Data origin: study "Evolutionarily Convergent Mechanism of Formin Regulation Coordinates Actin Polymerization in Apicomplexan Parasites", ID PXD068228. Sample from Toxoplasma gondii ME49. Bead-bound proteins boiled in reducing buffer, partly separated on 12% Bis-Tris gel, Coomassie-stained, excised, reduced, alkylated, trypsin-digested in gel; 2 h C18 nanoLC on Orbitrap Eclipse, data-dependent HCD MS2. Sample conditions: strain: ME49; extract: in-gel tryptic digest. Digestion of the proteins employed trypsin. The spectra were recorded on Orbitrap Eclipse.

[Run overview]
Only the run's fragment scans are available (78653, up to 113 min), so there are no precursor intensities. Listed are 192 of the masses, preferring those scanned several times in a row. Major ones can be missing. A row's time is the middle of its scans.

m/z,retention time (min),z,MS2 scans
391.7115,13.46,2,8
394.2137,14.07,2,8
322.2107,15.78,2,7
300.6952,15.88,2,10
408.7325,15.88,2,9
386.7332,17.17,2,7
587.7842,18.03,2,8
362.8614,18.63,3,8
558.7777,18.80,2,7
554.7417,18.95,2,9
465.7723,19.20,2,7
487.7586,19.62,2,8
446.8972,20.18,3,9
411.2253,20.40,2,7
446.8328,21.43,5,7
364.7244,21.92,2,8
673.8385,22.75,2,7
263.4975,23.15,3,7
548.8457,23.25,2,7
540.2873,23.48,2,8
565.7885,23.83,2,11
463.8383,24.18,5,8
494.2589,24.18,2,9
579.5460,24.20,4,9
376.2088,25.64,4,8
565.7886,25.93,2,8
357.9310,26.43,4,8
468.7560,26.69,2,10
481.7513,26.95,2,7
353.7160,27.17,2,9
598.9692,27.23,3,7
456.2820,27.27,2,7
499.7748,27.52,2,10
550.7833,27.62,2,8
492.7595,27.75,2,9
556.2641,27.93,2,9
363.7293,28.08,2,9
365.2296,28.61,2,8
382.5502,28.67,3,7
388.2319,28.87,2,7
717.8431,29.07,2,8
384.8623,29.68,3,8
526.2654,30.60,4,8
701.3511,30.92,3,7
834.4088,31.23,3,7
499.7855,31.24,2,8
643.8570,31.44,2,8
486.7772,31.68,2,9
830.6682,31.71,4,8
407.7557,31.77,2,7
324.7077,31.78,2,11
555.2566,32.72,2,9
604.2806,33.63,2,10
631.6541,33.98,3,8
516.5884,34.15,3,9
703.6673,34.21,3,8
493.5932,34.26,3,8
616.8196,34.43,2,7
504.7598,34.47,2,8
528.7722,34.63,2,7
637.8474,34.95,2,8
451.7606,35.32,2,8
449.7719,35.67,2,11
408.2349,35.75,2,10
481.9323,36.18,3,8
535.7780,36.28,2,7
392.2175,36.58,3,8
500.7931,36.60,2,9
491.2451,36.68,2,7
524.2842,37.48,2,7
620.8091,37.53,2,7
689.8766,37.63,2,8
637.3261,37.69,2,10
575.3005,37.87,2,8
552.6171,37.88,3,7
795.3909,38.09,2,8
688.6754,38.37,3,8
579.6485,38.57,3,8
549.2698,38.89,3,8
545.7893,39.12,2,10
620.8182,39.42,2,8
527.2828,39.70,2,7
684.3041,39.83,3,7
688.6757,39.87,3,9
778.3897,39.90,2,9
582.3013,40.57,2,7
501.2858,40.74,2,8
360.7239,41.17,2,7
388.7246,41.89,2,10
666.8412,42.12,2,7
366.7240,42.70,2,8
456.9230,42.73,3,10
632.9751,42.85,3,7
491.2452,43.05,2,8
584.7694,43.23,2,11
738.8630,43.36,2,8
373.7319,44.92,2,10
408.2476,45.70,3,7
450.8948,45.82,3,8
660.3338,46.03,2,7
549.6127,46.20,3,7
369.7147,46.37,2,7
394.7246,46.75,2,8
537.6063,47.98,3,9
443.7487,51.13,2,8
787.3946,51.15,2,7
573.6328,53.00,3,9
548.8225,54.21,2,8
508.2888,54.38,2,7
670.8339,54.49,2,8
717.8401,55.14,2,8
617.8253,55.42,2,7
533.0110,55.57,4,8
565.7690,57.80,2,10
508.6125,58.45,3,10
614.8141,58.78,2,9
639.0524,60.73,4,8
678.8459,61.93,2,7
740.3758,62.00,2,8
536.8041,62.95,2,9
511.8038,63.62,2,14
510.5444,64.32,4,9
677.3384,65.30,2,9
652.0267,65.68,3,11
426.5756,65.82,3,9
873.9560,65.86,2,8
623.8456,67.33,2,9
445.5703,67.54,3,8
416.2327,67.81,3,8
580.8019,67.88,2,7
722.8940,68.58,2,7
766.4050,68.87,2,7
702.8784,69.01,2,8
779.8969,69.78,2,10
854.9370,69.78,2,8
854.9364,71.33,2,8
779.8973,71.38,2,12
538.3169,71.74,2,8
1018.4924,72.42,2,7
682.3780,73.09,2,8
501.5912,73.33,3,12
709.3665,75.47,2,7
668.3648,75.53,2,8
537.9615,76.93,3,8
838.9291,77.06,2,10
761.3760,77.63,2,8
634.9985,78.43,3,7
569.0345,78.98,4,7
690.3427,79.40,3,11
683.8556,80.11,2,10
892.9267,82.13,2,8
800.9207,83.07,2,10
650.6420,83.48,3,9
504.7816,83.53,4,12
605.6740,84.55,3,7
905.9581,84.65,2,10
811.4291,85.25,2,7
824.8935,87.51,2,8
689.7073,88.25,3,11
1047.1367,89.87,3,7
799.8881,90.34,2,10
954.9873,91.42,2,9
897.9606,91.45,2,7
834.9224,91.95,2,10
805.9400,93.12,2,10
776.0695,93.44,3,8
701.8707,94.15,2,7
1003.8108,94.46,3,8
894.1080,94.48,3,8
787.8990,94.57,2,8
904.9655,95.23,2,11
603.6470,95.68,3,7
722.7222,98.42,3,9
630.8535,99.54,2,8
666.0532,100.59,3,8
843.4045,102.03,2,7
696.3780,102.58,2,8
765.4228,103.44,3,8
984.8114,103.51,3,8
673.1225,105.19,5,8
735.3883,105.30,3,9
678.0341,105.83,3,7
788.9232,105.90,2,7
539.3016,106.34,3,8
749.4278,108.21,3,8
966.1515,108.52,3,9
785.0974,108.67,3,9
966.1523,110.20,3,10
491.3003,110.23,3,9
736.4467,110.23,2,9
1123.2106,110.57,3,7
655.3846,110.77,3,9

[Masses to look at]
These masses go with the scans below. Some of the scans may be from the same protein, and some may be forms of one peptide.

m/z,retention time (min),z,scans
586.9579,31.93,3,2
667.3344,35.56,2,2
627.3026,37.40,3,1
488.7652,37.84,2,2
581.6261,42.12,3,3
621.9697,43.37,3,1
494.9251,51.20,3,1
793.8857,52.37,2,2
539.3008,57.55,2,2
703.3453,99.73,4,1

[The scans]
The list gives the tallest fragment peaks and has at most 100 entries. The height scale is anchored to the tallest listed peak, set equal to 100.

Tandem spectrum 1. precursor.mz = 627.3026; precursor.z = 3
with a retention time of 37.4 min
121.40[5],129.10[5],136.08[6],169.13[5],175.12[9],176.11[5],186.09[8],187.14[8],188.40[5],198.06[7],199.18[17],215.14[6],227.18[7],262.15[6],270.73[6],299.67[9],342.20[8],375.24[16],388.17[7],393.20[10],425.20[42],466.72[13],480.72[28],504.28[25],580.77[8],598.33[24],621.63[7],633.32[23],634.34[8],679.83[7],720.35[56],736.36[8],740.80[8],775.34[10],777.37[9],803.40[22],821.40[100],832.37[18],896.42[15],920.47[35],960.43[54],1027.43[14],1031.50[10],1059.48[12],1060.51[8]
Labelled peaks: y1 (175.12); internal GQ (186.09); y2 (262.15); y3 (375.24); b6(2+) (388.17); b8(2+) (480.72); y4 (504.28); b10(2+) (580.77); prec-NH3(3+) (621.63); y5 (633.32); y6 (720.35); b6 (775.34); y7-H2O (803.40); y7 (821.40); b7 (832.37); y8 (920.47); b8 (960.43); y9-NH3 (1031.50); b9 (1059.48)
Best match: M(+15.99)QDRLDGQVTSEELSR
Reliability: 0.90
Source protein: Trichohyalin (TGME49_225200, S8EXC3)

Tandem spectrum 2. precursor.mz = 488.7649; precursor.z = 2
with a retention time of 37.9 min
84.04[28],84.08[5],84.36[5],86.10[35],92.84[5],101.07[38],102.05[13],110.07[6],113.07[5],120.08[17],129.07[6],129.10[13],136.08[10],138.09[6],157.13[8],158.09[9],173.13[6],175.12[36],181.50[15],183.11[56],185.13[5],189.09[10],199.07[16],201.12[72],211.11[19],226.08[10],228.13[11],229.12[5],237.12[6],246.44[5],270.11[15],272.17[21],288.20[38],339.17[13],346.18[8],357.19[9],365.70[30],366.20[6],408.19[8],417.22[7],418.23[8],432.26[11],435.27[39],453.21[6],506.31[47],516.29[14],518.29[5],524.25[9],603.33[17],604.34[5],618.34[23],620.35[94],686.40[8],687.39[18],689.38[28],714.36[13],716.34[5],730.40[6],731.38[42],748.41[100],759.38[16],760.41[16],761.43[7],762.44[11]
Labelled peaks: immonium E-H2O (84.04); immonium L/I (86.10); immonium Q (101.07); a1 (102.05); immonium F (120.08); y1-NH3 (158.09); y1 (175.12); a2 (201.12); b2-H2O (211.11); internal VQ (228.13); b2 (229.12); y2 (288.20); b3-H2O (339.17); y6-NH3(2+) (366.20); y3 (435.27); b4-H2O (453.21); y4 (506.31); b5-H2O (524.25); y5-NH3 (603.33); y5 (620.35); y6-NH3 (731.38); y6 (748.41)
Best match: EVQNAFLR
Reliability: 0.99
Source protein: Trichohyalin (TGME49_225200, S8EXC3)
Probable second peptide in the scan: GMVGIVAGGGR/2 at m/z 487.27, with y4 (346.18); y5 (417.22); y6 (516.29); y8 (686.40)

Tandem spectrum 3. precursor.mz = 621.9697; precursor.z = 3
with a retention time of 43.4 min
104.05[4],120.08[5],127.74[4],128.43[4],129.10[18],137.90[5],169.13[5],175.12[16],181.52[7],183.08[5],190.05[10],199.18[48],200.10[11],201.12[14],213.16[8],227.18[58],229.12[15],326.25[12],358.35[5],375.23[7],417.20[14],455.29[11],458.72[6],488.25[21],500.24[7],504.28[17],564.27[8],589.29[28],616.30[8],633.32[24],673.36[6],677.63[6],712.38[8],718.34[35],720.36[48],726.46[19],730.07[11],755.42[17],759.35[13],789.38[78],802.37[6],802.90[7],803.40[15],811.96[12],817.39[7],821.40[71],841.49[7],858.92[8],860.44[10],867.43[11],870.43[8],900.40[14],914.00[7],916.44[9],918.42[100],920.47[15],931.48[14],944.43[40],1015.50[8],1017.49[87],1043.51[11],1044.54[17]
Relative to scan 1, the neutral mass is about 16.00 Da lighter. Recurring here: scan 1's y1, y3, y4, y5, y6, y7 and y8. Shifted by that mass: scan 1's b6 to 759.35, b8 to 944.43.
Labelled peaks: immonium M (104.05); y1 (175.12); y3 (375.23); internal VTSE (417.20); y4 (504.28); b10-NH3(2+) (564.27); b11(2+) (616.30); y5 (633.32); y6 (720.36); b6 (759.35); y14(2+) (802.90); y7-H2O (803.40); y7 (821.40); y8 (920.47); b8 (944.43); a9 (1015.50); b9 (1043.51)
Best match: MQDRLDGQVTSEELSR
Reliability: 0.99
Source protein: Trichohyalin (TGME49_225200, S8EXC3)
Probable second peptide in the scan: LLVEAETPTDR/2 at m/z 622.33, with b2 (227.18); b3 (326.25); b4 (455.29); y4 (488.25); y5 (589.29); y6 (718.34); y7 (789.38); y8 (918.42); y9 (1017.49)

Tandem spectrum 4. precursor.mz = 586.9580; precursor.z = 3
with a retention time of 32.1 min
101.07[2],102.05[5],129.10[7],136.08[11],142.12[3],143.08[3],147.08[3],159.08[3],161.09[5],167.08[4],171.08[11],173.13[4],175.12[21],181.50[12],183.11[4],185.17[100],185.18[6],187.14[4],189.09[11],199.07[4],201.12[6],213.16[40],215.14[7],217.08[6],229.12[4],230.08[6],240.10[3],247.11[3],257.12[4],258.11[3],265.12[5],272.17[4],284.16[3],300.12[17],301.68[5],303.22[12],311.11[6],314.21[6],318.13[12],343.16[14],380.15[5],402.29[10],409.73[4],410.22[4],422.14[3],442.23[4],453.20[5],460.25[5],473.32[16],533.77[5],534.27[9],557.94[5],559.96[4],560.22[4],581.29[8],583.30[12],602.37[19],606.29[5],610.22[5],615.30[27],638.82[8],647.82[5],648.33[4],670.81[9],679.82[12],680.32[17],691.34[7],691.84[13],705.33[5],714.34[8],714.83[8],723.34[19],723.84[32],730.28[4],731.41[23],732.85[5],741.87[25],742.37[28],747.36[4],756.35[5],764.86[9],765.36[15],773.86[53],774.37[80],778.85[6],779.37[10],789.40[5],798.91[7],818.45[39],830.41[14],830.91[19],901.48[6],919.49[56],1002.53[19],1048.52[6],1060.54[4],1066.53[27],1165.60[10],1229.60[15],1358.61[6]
Labelled peaks: immonium E (102.05); immonium Y (136.08); internal TS-CO (161.09); internal TS-H2O (171.08); y1 (175.12); a2 (185.17); internal LT-CO (187.14); internal TS (189.09); internal SE-H2O (199.07); b2 (213.16); internal LT (215.14); internal SE (217.08); internal TSE-H2O (300.12); y5(2+) (301.68); y2 (303.22); internal YM(+15.99) (311.11); b3 (314.21); internal TSE (318.13); internal SEY (380.15); y3 (402.29); y7(2+) (409.73); y7(2+) iso1 (410.22); y8(2+) (460.25); y4 (473.32); y9(2+) (533.77); prec-NH3(3+) (581.29); y10-CH4SO(2+) (583.30); y5 (602.37); y10-H2O(2+) (606.29); y10(2+) (615.30); y11-H2O(2+) (670.81); y11(2+) (679.82); y11(2+) iso1 (680.32); y12-CH4SO(2+) (691.34); y12-H2O(2+) (714.34); y12-NH3(2+) (714.83); y12(2+) (723.34); y12(2+) iso1 (723.84); y6 (731.41); y13-CH4SO(2+) (741.87); y13-CH4SO(2+) iso1 (742.37); y13-H2O(2+) (764.86); y13-NH3(2+) (765.36); y13(2+) (773.86); y13(2+) iso1 (774.37); y7 (818.45); y14(2+) (830.41); y14(2+) iso1 (830.91); y8-H2O (901.48); y8 (919.49); y9-CH4SO (1002.53); y9-H2O (1048.52); y9 (1066.53); y10 (1229.60); y11 (1358.61)
Best match: VLTSEYM(+15.99)TSEEAVKR
Reliability: 0.99
Source protein: Trichohyalin (TGME49_225200, S8EXC3)

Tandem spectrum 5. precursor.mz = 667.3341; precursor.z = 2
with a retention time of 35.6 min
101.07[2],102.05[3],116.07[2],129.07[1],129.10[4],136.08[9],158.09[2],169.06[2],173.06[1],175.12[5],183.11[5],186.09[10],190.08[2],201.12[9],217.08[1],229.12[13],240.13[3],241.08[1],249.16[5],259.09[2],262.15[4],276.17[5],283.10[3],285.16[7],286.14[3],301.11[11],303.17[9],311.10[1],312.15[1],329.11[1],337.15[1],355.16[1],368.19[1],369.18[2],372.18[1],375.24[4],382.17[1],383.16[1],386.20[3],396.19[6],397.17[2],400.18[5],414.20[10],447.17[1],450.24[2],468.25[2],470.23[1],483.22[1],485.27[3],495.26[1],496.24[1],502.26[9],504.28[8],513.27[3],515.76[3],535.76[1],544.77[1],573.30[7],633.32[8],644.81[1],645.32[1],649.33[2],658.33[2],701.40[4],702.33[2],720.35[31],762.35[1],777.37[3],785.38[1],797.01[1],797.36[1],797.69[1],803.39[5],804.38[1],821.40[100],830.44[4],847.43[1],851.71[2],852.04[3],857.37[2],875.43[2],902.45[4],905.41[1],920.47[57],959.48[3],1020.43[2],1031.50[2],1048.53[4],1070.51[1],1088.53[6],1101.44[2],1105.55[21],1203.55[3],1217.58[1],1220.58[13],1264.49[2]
Against scan 3, the neutral mass is about 530.23 Da lighter. Shared peaks include scan 3's y1, y3, y4, y5, y6, y7 and y8. Shifted by that mass: that scan's b6 to 229.12 (b2 here), b8 to 414.20 (b4 here), b9 to 513.27 (b5 here).
Labelled peaks: immonium Q (101.07); immonium E (102.05); y1-NH3 (158.09); internal DG (173.06); y1 (175.12); internal GQ (186.09); a2 (201.12); internal SE (217.08); b2 (229.12); internal EE-H2O (241.08); internal EE (259.09); y2 (262.15); internal GQV (285.16); b3 (286.14); internal DGQ (301.11); y3 (375.24); a4 (386.20); b4-H2O (396.19); b4-NH3 (397.17); internal DGQV (400.18); b4 (414.20); internal TSEE (447.17); a5 (485.27); b5-H2O (495.26); b5-NH3 (496.24); y4 (504.28); b5 (513.27); y9-H2O(2+) (515.76); y10-NH3(2+) (544.77); y5 (633.32); prec-H2O(2+) (658.33); y6 (720.35); y7-H2O (803.39); y7-NH3 (804.38); y7 (821.40); y8-H2O (902.45); y8 (920.47); y9-NH3 (1031.50); y9 (1048.53); y10-NH3 (1088.53); y10 (1105.55); y11-NH3 (1203.55); y11 (1220.58)
Best match: LDGQVTSEELSR
Reliability: 0.99
Source protein: Trichohyalin (TGME49_225200, S8EXC3)

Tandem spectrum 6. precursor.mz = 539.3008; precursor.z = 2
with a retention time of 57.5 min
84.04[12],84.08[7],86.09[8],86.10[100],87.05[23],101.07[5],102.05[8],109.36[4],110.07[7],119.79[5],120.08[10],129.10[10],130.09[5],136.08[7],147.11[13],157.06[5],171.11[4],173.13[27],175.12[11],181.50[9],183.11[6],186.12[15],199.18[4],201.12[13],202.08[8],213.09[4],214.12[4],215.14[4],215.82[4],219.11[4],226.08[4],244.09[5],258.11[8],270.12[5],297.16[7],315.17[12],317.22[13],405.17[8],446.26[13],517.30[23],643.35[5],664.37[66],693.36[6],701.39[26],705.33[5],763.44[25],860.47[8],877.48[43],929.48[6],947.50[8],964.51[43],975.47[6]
Labelled peaks: immonium E-H2O (84.04); immonium K-NH3 (84.08); immonium L/I (86.10); immonium N (87.05); immonium E (102.05); immonium F (120.08); y1-H2O (129.10); y1-NH3 (130.09); y1 (147.11); internal GI (171.11); a2 (173.13); b2-H2O (183.11); internal NV-CO (186.12); b2 (201.12); internal SN (202.08); internal NV (214.12); internal FA (219.11); internal AEG (258.11); b3-H2O (297.16); b3 (315.17); y3 (317.22); internal FAEG (405.17); y4 (446.26); y5 (517.30); y6 (664.37); y7 (763.44); y8 (877.48); y9 (964.51)
Best match: LSNVFAEGIK
Reliability: 0.99
Source protein: Trichohyalin (TGME49_225200, S8EXC3)

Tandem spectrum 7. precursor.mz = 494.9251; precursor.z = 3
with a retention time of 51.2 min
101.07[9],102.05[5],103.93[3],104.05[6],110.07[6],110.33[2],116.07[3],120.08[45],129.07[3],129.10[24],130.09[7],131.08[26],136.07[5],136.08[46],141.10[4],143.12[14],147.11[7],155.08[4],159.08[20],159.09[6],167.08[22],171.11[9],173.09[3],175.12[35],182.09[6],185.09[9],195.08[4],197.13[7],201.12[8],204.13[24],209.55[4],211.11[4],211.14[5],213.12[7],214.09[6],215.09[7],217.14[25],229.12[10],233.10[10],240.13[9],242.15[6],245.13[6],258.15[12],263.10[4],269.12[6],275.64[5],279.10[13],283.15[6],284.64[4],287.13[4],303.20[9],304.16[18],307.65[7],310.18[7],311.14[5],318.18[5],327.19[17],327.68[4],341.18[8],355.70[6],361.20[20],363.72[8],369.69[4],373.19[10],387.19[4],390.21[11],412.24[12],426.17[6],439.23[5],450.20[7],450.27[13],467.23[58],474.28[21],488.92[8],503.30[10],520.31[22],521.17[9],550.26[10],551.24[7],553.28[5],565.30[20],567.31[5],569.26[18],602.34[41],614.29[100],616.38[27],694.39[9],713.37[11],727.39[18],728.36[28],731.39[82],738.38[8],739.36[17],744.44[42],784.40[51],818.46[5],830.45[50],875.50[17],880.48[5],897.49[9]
Labelled peaks: a1 (101.07); immonium E (102.05); immonium F (120.08); immonium Y (136.08); y1 (175.12); b2-H2O (182.09); b5-H2O(2+) (284.64); y2-NH3 (287.13); y2 (304.16); y4(2+) (307.65); b3-H2O (311.14); internal GLF (318.18); b6-H2O(2+) (341.18); b7-H2O(2+) (369.69); b4-H2O (439.23); y3-NH3 (450.20); y3 (467.23); prec-H2O(3+) (488.92); b5-NH3 (569.26); y4 (614.29); y5 (727.39); b7-H2O (738.38); b7-NH3 (739.36); y6 (784.40); y7 (897.49)
Best match: QAEKEIGLFYER
Reliability: 0.99
Source protein: Trichohyalin (TGME49_225200, S8EXC3)
Probable second peptide in the scan: SAVEQLWR/2 at m/z 494.76, with b2 (159.08); b3 (258.15); y2 (361.20); b4 (387.19); y3 (474.28); y4 (602.34); y5 (731.39); y6 (830.45)

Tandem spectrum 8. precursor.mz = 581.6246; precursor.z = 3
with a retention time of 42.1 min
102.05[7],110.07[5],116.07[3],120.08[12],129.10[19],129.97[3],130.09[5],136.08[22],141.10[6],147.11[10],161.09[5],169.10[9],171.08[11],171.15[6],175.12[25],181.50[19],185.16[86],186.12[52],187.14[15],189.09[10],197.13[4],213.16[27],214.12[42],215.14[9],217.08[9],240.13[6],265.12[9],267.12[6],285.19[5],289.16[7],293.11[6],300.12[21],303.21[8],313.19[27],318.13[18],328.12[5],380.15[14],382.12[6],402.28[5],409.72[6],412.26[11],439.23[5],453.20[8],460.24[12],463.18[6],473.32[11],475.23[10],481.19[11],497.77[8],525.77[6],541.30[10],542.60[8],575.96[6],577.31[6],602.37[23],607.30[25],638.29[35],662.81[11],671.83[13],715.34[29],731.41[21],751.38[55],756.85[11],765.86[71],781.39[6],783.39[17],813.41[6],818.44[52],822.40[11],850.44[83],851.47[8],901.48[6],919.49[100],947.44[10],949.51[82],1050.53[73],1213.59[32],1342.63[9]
Against scan 4, the neutral mass is about 16.00 Da lighter. Recurring here: scan 4's y3, y4, y5, y6, y7, y7(2+), y8 and y8(2+). Shifted by that mass, divided by the ion's charge: that scan's y9 to 1050.53, y9(2+) to 525.77, y10 to 1213.59, y10(2+) to 607.30, y11 to 1342.63.
Labelled peaks: immonium E (102.05); immonium Y (136.08); internal TS-CO (161.09); internal TS-H2O (171.08); y1 (175.12); a2 (185.16); internal LT-CO (187.14); internal TS (189.09); internal LT-H2O (197.13); b2 (213.16); internal LT (215.14); internal SE (217.08); internal EY-CO (265.12); internal EY (293.11); internal TSE-H2O (300.12); y2 (303.21); internal TSE (318.13); internal SEY (380.15); y3 (402.28); y7(2+) (409.72); y8(2+) (460.24); y4 (473.32); internal TSEY (481.19); y9(2+) (525.77); prec-NH3(3+) (575.96); y5 (602.37); y10(2+) (607.30); y11-H2O(2+) (662.81); y11(2+) (671.83); y12(2+) (715.34); y6 (731.41); y13-H2O(2+) (756.85); y13(2+) (765.86); y14-H2O(2+) (813.41); y7 (818.44); y14(2+) (822.40); y8-H2O (901.48); y8 (919.49); y9 (1050.53); y10 (1213.59); y11 (1342.63)
Best match: VLTSEYMTSEEAVKR
Reliability: 0.99
Source protein: Trichohyalin (TGME49_225200, S8EXC3)

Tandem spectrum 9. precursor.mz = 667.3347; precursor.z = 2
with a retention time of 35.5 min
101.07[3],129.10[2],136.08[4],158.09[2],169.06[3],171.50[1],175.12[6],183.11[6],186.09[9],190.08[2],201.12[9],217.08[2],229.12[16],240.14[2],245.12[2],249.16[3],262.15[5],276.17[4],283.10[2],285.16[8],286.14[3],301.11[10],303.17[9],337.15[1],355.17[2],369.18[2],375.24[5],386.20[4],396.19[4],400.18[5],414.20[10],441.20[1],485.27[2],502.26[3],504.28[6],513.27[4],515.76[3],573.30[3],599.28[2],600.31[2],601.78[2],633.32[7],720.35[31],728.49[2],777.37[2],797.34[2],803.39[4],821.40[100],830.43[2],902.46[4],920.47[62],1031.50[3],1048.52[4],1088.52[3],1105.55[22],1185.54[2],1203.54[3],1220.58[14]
The same precursor as scan 5 and at about the same time. Shared peaks include scan 5's y4, y5, y6, y7, y8, y9, y10 and y11.
Labelled peaks: immonium Q (101.07); y1-NH3 (158.09); y1 (175.12); internal GQ (186.09); a2 (201.12); internal SE (217.08); b2 (229.12); y2-NH3 (245.12); y2 (262.15); internal GQV (285.16); b3 (286.14); internal DGQ (301.11); y3 (375.24); a4 (386.20); b4-H2O (396.19); internal DGQV (400.18); b4 (414.20); a5 (485.27); y4 (504.28); b5 (513.27); y9-H2O(2+) (515.76); y11-H2O(2+) (601.78); y5 (633.32); y6 (720.35); y7-H2O (803.39); y7 (821.40); y8-H2O (902.46); y8 (920.47); y9-NH3 (1031.50); y9 (1048.52); y10-NH3 (1088.52); y10 (1105.55); y11-NH3 (1203.54); y11 (1220.58)
Best match: LDGQVTSEELSR
Reliability: 0.99
Source protein: Trichohyalin (TGME49_225200, S8EXC3)

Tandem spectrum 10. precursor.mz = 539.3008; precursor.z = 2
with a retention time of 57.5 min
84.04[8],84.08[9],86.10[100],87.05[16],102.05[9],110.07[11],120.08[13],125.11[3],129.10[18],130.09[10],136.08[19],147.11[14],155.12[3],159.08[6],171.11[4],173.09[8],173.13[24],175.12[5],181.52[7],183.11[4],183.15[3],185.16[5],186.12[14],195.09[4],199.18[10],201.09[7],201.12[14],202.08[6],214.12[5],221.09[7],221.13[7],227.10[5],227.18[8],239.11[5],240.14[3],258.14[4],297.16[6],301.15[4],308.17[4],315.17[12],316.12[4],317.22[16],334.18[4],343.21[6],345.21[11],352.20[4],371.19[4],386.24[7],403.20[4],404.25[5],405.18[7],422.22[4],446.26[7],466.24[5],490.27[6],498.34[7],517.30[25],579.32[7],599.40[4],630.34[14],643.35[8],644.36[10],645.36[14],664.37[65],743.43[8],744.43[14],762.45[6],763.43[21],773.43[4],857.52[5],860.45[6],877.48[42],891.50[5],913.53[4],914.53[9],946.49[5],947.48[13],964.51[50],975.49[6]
Same precursor as scan 6 and at about the same time. Shared peaks include scan 6's y1, y3, y4, y5, y6, y7, y8 and y9.
Labelled peaks: immonium E-H2O (84.04); immonium K-NH3 (84.08); immonium L/I (86.10); immonium N (87.05); immonium E (102.05); immonium F (120.08); y1-H2O (129.10); y1-NH3 (130.09); y1 (147.11); internal GI (171.11); internal AE-CO (173.09); a2 (173.13); b2-H2O (183.11); internal NV-CO (186.12); internal AE (201.09); b2 (201.12); internal SN (202.08); internal NV (214.12); b3-H2O (297.16); internal SNV (301.15); b3 (315.17); y3 (317.22); internal FAEG (405.18); y4 (446.26); y5 (517.30); y6 (664.37); y7 (763.43); y8-NH3 (860.45); y8 (877.48); y9-NH3 (947.48); y9 (964.51)
Best match: LSNVFAEGIK
Reliability: 0.99
Source protein: Trichohyalin (TGME49_225200, S8EXC3)

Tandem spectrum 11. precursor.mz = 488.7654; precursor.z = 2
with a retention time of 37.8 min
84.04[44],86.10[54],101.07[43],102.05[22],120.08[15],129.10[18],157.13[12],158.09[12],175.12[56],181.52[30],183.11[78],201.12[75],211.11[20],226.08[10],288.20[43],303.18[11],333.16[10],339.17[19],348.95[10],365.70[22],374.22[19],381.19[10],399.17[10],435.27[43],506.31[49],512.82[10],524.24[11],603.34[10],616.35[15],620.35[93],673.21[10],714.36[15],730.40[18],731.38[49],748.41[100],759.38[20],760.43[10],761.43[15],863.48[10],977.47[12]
Same precursor as scan 2 and at about the same time. Shared peaks include that scan's y1, y2, y3, y4, y5 and y6.
Labelled peaks: immonium E-H2O (84.04); immonium L/I (86.10); immonium Q (101.07); a1 (102.05); immonium F (120.08); y1-NH3 (158.09); y1 (175.12); a2 (201.12); b2-H2O (211.11); y2 (288.20); internal NAF (333.16); b3-H2O (339.17); y3 (435.27); y4 (506.31); b5-H2O (524.24); y5 (620.35); y6-NH3 (731.38); y6 (748.41)
Best match: EVQNAFLR
Reliability: 0.99
Source protein: Trichohyalin (TGME49_225200, S8EXC3)

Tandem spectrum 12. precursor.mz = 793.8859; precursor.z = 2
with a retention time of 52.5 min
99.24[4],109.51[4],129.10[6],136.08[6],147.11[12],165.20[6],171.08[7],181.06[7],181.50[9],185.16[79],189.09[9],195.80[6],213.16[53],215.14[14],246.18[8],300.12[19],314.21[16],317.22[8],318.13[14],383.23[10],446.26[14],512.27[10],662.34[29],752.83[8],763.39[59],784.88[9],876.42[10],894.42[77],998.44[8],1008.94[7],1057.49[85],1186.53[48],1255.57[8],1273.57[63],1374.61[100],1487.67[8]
Compared with scan 8, the neutral mass is about 156.09 Da lighter. Recurring here: that scan's b2. Shifted by that mass: that scan's y3 to 246.18 (y2 here), y4 to 317.22 (y3 here), y5 to 446.26 (y4 here), y7 to 662.34 (y6 here), y8 to 763.39 (y7 here).
Labelled peaks: y1-H2O (129.10); immonium Y (136.08); y1 (147.11); internal TS-H2O (171.08); a2 (185.16); internal TS (189.09); b2 (213.16); internal LT (215.14); y2 (246.18); internal TSE-H2O (300.12); b3 (314.21); y3 (317.22); internal TSE (318.13); b4-H2O (383.23); y4 (446.26); b5-H2O (512.27); y6 (662.34); y7 (763.39); prec-H2O(2+) (784.88); y8-H2O (876.42); y8 (894.42); y9 (1057.49); y10 (1186.53); y11 (1273.57); y12 (1374.61)
Best match: VLTSEYMTSEEAVK
Reliability: 0.99
Source protein: Trichohyalin (TGME49_225200, S8EXC3)

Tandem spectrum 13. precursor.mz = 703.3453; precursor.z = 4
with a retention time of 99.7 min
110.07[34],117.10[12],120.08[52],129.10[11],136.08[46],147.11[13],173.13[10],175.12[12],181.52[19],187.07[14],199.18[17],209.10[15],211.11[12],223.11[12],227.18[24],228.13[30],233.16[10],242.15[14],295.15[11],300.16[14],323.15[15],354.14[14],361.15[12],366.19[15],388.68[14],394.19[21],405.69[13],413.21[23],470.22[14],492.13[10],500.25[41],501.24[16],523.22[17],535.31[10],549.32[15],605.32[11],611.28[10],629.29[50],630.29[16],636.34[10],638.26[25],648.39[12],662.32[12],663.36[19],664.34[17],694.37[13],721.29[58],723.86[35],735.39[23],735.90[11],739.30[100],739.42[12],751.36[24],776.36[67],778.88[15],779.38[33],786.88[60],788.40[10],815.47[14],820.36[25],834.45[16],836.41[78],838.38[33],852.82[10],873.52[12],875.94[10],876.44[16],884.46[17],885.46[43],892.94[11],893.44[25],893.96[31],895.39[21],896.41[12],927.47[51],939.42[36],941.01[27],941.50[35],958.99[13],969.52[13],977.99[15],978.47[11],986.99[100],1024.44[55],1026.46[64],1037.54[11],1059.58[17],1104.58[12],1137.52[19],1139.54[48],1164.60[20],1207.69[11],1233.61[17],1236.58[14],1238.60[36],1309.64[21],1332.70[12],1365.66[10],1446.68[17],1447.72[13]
Labelled peaks: immonium H (110.07); immonium F (120.08); y1-H2O (129.10); immonium Y (136.08); y1 (147.11); internal GE (187.07); internal AH (209.10); internal VQ (228.13); a4 (295.15); internal GEL (300.16); b4 (323.15); internal ESH (354.14); b8-H2O(2+) (361.15); a5 (366.19); y6(2+) (388.68); b5 (394.19); y3 (413.21); y7(2+) (470.22); y4 (500.25); b15(3+) (501.24); b6 (523.22); y5-H2O (611.28); y5 (629.29); b7 (638.26); b8-H2O (721.29); y12(2+) (723.86); b8 (739.30); b15(2+) (751.36); y6 (776.36); y13-H2O(2+) (778.88); y13-NH3(2+) (779.38); b16(2+) (786.88); b9-H2O (820.36); b17(2+) (836.41); b9 (838.38); y15-NH3(2+) (885.46); b18(2+) (892.94); y15(2+) (893.96); b10 (895.39); b19-H2O(2+) (927.47); y7 (939.42); y17-H2O(2+) (977.99); y17-NH3(2+) (978.47); y17(2+) (986.99); b11 (1024.44); y8 (1026.46); b12 (1137.52); y9 (1139.54); b13 (1236.58); y10 (1238.60); y11 (1309.64); y12 (1446.68)
Best match: GGAHAEDTVGELVQHAVLSYFESHEK
Reliability: 0.90
Source protein: Trichohyalin (TGME49_225200, S8EXC3)

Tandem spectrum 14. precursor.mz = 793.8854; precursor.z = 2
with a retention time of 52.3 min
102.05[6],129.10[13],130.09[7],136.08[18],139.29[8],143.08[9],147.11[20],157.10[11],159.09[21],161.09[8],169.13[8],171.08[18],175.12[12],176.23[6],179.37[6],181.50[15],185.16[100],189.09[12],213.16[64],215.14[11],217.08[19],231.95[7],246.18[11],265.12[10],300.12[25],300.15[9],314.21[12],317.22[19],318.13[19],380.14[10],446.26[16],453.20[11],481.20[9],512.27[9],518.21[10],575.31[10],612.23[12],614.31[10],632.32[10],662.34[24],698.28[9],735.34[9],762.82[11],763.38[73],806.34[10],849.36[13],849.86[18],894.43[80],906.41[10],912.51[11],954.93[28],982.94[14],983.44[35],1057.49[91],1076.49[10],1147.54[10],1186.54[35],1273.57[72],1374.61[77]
Same precursor as scan 12 and at about the same time. Recurring here: that scan's y4, y6, y7, y8, y9, y10, y11 and y12.
Labelled peaks: immonium E (102.05); y1-H2O (129.10); y1-NH3 (130.09); immonium Y (136.08); y1 (147.11); internal TS-CO (161.09); internal TS-H2O (171.08); a2 (185.16); internal TS (189.09); b2 (213.16); internal LT (215.14); internal SE (217.08); y2 (246.18); internal TSE-H2O (300.12); internal EAV (300.15); b3 (314.21); y3 (317.22); internal TSE (318.13); internal SEY (380.14); y4 (446.26); internal TSEY (481.20); b5-H2O (512.27); y5 (575.31); y6 (662.34); y13-H2O(2+) (735.34); y7 (763.38); y8 (894.43); y9 (1057.49); y10 (1186.54); y11 (1273.57); y12 (1374.61)
Best match: VLTSEYMTSEEAVK
Reliability: 0.99
Source protein: Trichohyalin (TGME49_225200, S8EXC3)

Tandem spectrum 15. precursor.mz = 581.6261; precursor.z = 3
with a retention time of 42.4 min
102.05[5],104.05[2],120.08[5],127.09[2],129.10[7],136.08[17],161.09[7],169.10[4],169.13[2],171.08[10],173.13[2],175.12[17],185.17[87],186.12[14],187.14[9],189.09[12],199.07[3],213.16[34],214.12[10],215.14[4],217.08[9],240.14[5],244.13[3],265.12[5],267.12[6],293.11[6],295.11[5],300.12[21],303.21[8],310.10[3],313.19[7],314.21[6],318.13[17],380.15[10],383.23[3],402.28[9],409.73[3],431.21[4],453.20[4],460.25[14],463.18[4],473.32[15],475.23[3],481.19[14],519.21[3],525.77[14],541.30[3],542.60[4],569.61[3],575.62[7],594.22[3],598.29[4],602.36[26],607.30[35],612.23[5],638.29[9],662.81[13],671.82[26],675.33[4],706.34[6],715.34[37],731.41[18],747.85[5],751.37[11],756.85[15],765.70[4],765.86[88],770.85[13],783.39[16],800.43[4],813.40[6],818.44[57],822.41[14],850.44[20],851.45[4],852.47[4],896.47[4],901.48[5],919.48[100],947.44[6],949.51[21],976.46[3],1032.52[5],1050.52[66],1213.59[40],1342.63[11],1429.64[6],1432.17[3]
Same precursor as scan 8 and at about the same time. The peaks in common include that scan's y9(2+), y10, y10(2+), y11, y11(2+), y12(2+), y13(2+) and y14(2+).
Labelled peaks: immonium E (102.05); immonium M (104.05); immonium Y (136.08); internal TS-CO (161.09); internal TS-H2O (171.08); y1 (175.12); a2 (185.17); internal LT-CO (187.14); internal TS (189.09); internal SE-H2O (199.07); b2 (213.16); internal LT (215.14); internal SE (217.08); internal EY-CO (265.12); internal YM-CO (267.12); internal EY (293.11); internal YM (295.11); internal TSE-H2O (300.12); y2 (303.21); b3 (314.21); internal TSE (318.13); internal SEY (380.15); b4-H2O (383.23); y3 (402.28); y7(2+) (409.73); internal LTSE (431.21); y8(2+) (460.25); y4 (473.32); internal TSEY (481.19); y9(2+) (525.77); prec-H2O(3+) (575.62); y10-H2O(2+) (598.29); y5 (602.36); y10(2+) (607.30); y11-H2O(2+) (662.81); y11(2+) (671.82); b6-H2O (675.33); y12(2+) (715.34); y6 (731.41); y13-H2O(2+) (756.85); y13(2+) (765.86); y7-H2O (800.43); y14-H2O(2+) (813.40); y7 (818.44); y14(2+) (822.41); y8-H2O (901.48); y8 (919.48); y9-H2O (1032.52); y9 (1050.52); y10 (1213.59); y11 (1342.63)
Best match: VLTSEYMTSEEAVKR
Reliability: 0.99
Source protein: Trichohyalin (TGME49_225200, S8EXC3)

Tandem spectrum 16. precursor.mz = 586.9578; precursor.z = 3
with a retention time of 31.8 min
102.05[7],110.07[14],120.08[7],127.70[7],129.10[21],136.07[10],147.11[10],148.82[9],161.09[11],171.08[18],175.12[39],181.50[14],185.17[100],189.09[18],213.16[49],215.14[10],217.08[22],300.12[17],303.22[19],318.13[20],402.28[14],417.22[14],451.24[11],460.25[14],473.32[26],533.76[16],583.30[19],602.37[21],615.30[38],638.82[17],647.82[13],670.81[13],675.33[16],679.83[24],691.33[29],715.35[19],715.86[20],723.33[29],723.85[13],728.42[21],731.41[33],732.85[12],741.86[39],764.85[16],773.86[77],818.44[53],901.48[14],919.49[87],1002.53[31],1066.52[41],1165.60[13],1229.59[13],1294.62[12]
Same precursor as scan 4 and at about the same time. Recurring here: scan 4's y8(2+), y9, y9(2+), y10, y10(2+), y11(2+), y12(2+) and y13(2+).
Labelled peaks: immonium E (102.05); immonium Y (136.07); internal TS-CO (161.09); internal TS-H2O (171.08); y1 (175.12); a2 (185.17); internal TS (189.09); b2 (213.16); internal LT (215.14); internal SE (217.08); internal TSE-H2O (300.12); y2 (303.22); internal TSE (318.13); y3 (402.28); y8-H2O(2+) (451.24); y8(2+) (460.25); y4 (473.32); y9(2+) (533.76); y10-CH4SO(2+) (583.30); y5 (602.37); y10(2+) (615.30); y11-CH4SO(2+) (647.82); y11-H2O(2+) (670.81); b6-H2O (675.33); y11(2+) (679.83); y12-CH4SO(2+) (691.33); y12(2+) (723.33); y6 (731.41); y13-CH4SO(2+) (741.86); y13-H2O(2+) (764.85); y13(2+) (773.86); y7 (818.44); y8-H2O (901.48); y8 (919.49); y9-CH4SO (1002.53); y9 (1066.52); y10-CH4SO (1165.60); y10 (1229.59)
Best match: VLTSEYM(+15.99)TSEEAVKR
Reliability: 0.99
Source protein: Trichohyalin (TGME49_225200, S8EXC3)

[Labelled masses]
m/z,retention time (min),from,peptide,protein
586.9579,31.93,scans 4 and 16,VLTSEYM(+15.99)TSEEAVKR,Trichohyalin (S8EXC3)
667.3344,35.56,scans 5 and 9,LDGQVTSEELSR,Trichohyalin (S8EXC3)
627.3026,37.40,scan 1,M(+15.99)QDRLDGQVTSEELSR,Trichohyalin (S8EXC3)
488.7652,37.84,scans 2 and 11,EVQNAFLR,Trichohyalin (S8EXC3)
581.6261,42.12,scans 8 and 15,VLTSEYMTSEEAVKR,Trichohyalin (S8EXC3)
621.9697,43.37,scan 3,MQDRLDGQVTSEELSR,Trichohyalin (S8EXC3)
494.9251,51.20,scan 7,QAEKEIGLFYER,Trichohyalin (S8EXC3)
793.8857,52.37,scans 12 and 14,VLTSEYMTSEEAVK,Trichohyalin (S8EXC3)
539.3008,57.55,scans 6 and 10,LSNVFAEGIK,Trichohyalin (S8EXC3)
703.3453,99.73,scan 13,GGAHAEDTVGELVQHAVLSYFESHEK,Trichohyalin (S8EXC3)

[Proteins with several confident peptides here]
- Scans 1, 2, 3, 4, 5, 6, 7, 8, 9, 10, 11, 12, 13, 14, 15 and 16: 8 peptides of Trichohyalin (TGME49_225200, S8EXC3). These scans cover residues 337-362 and 395-455 of its 1641 residues.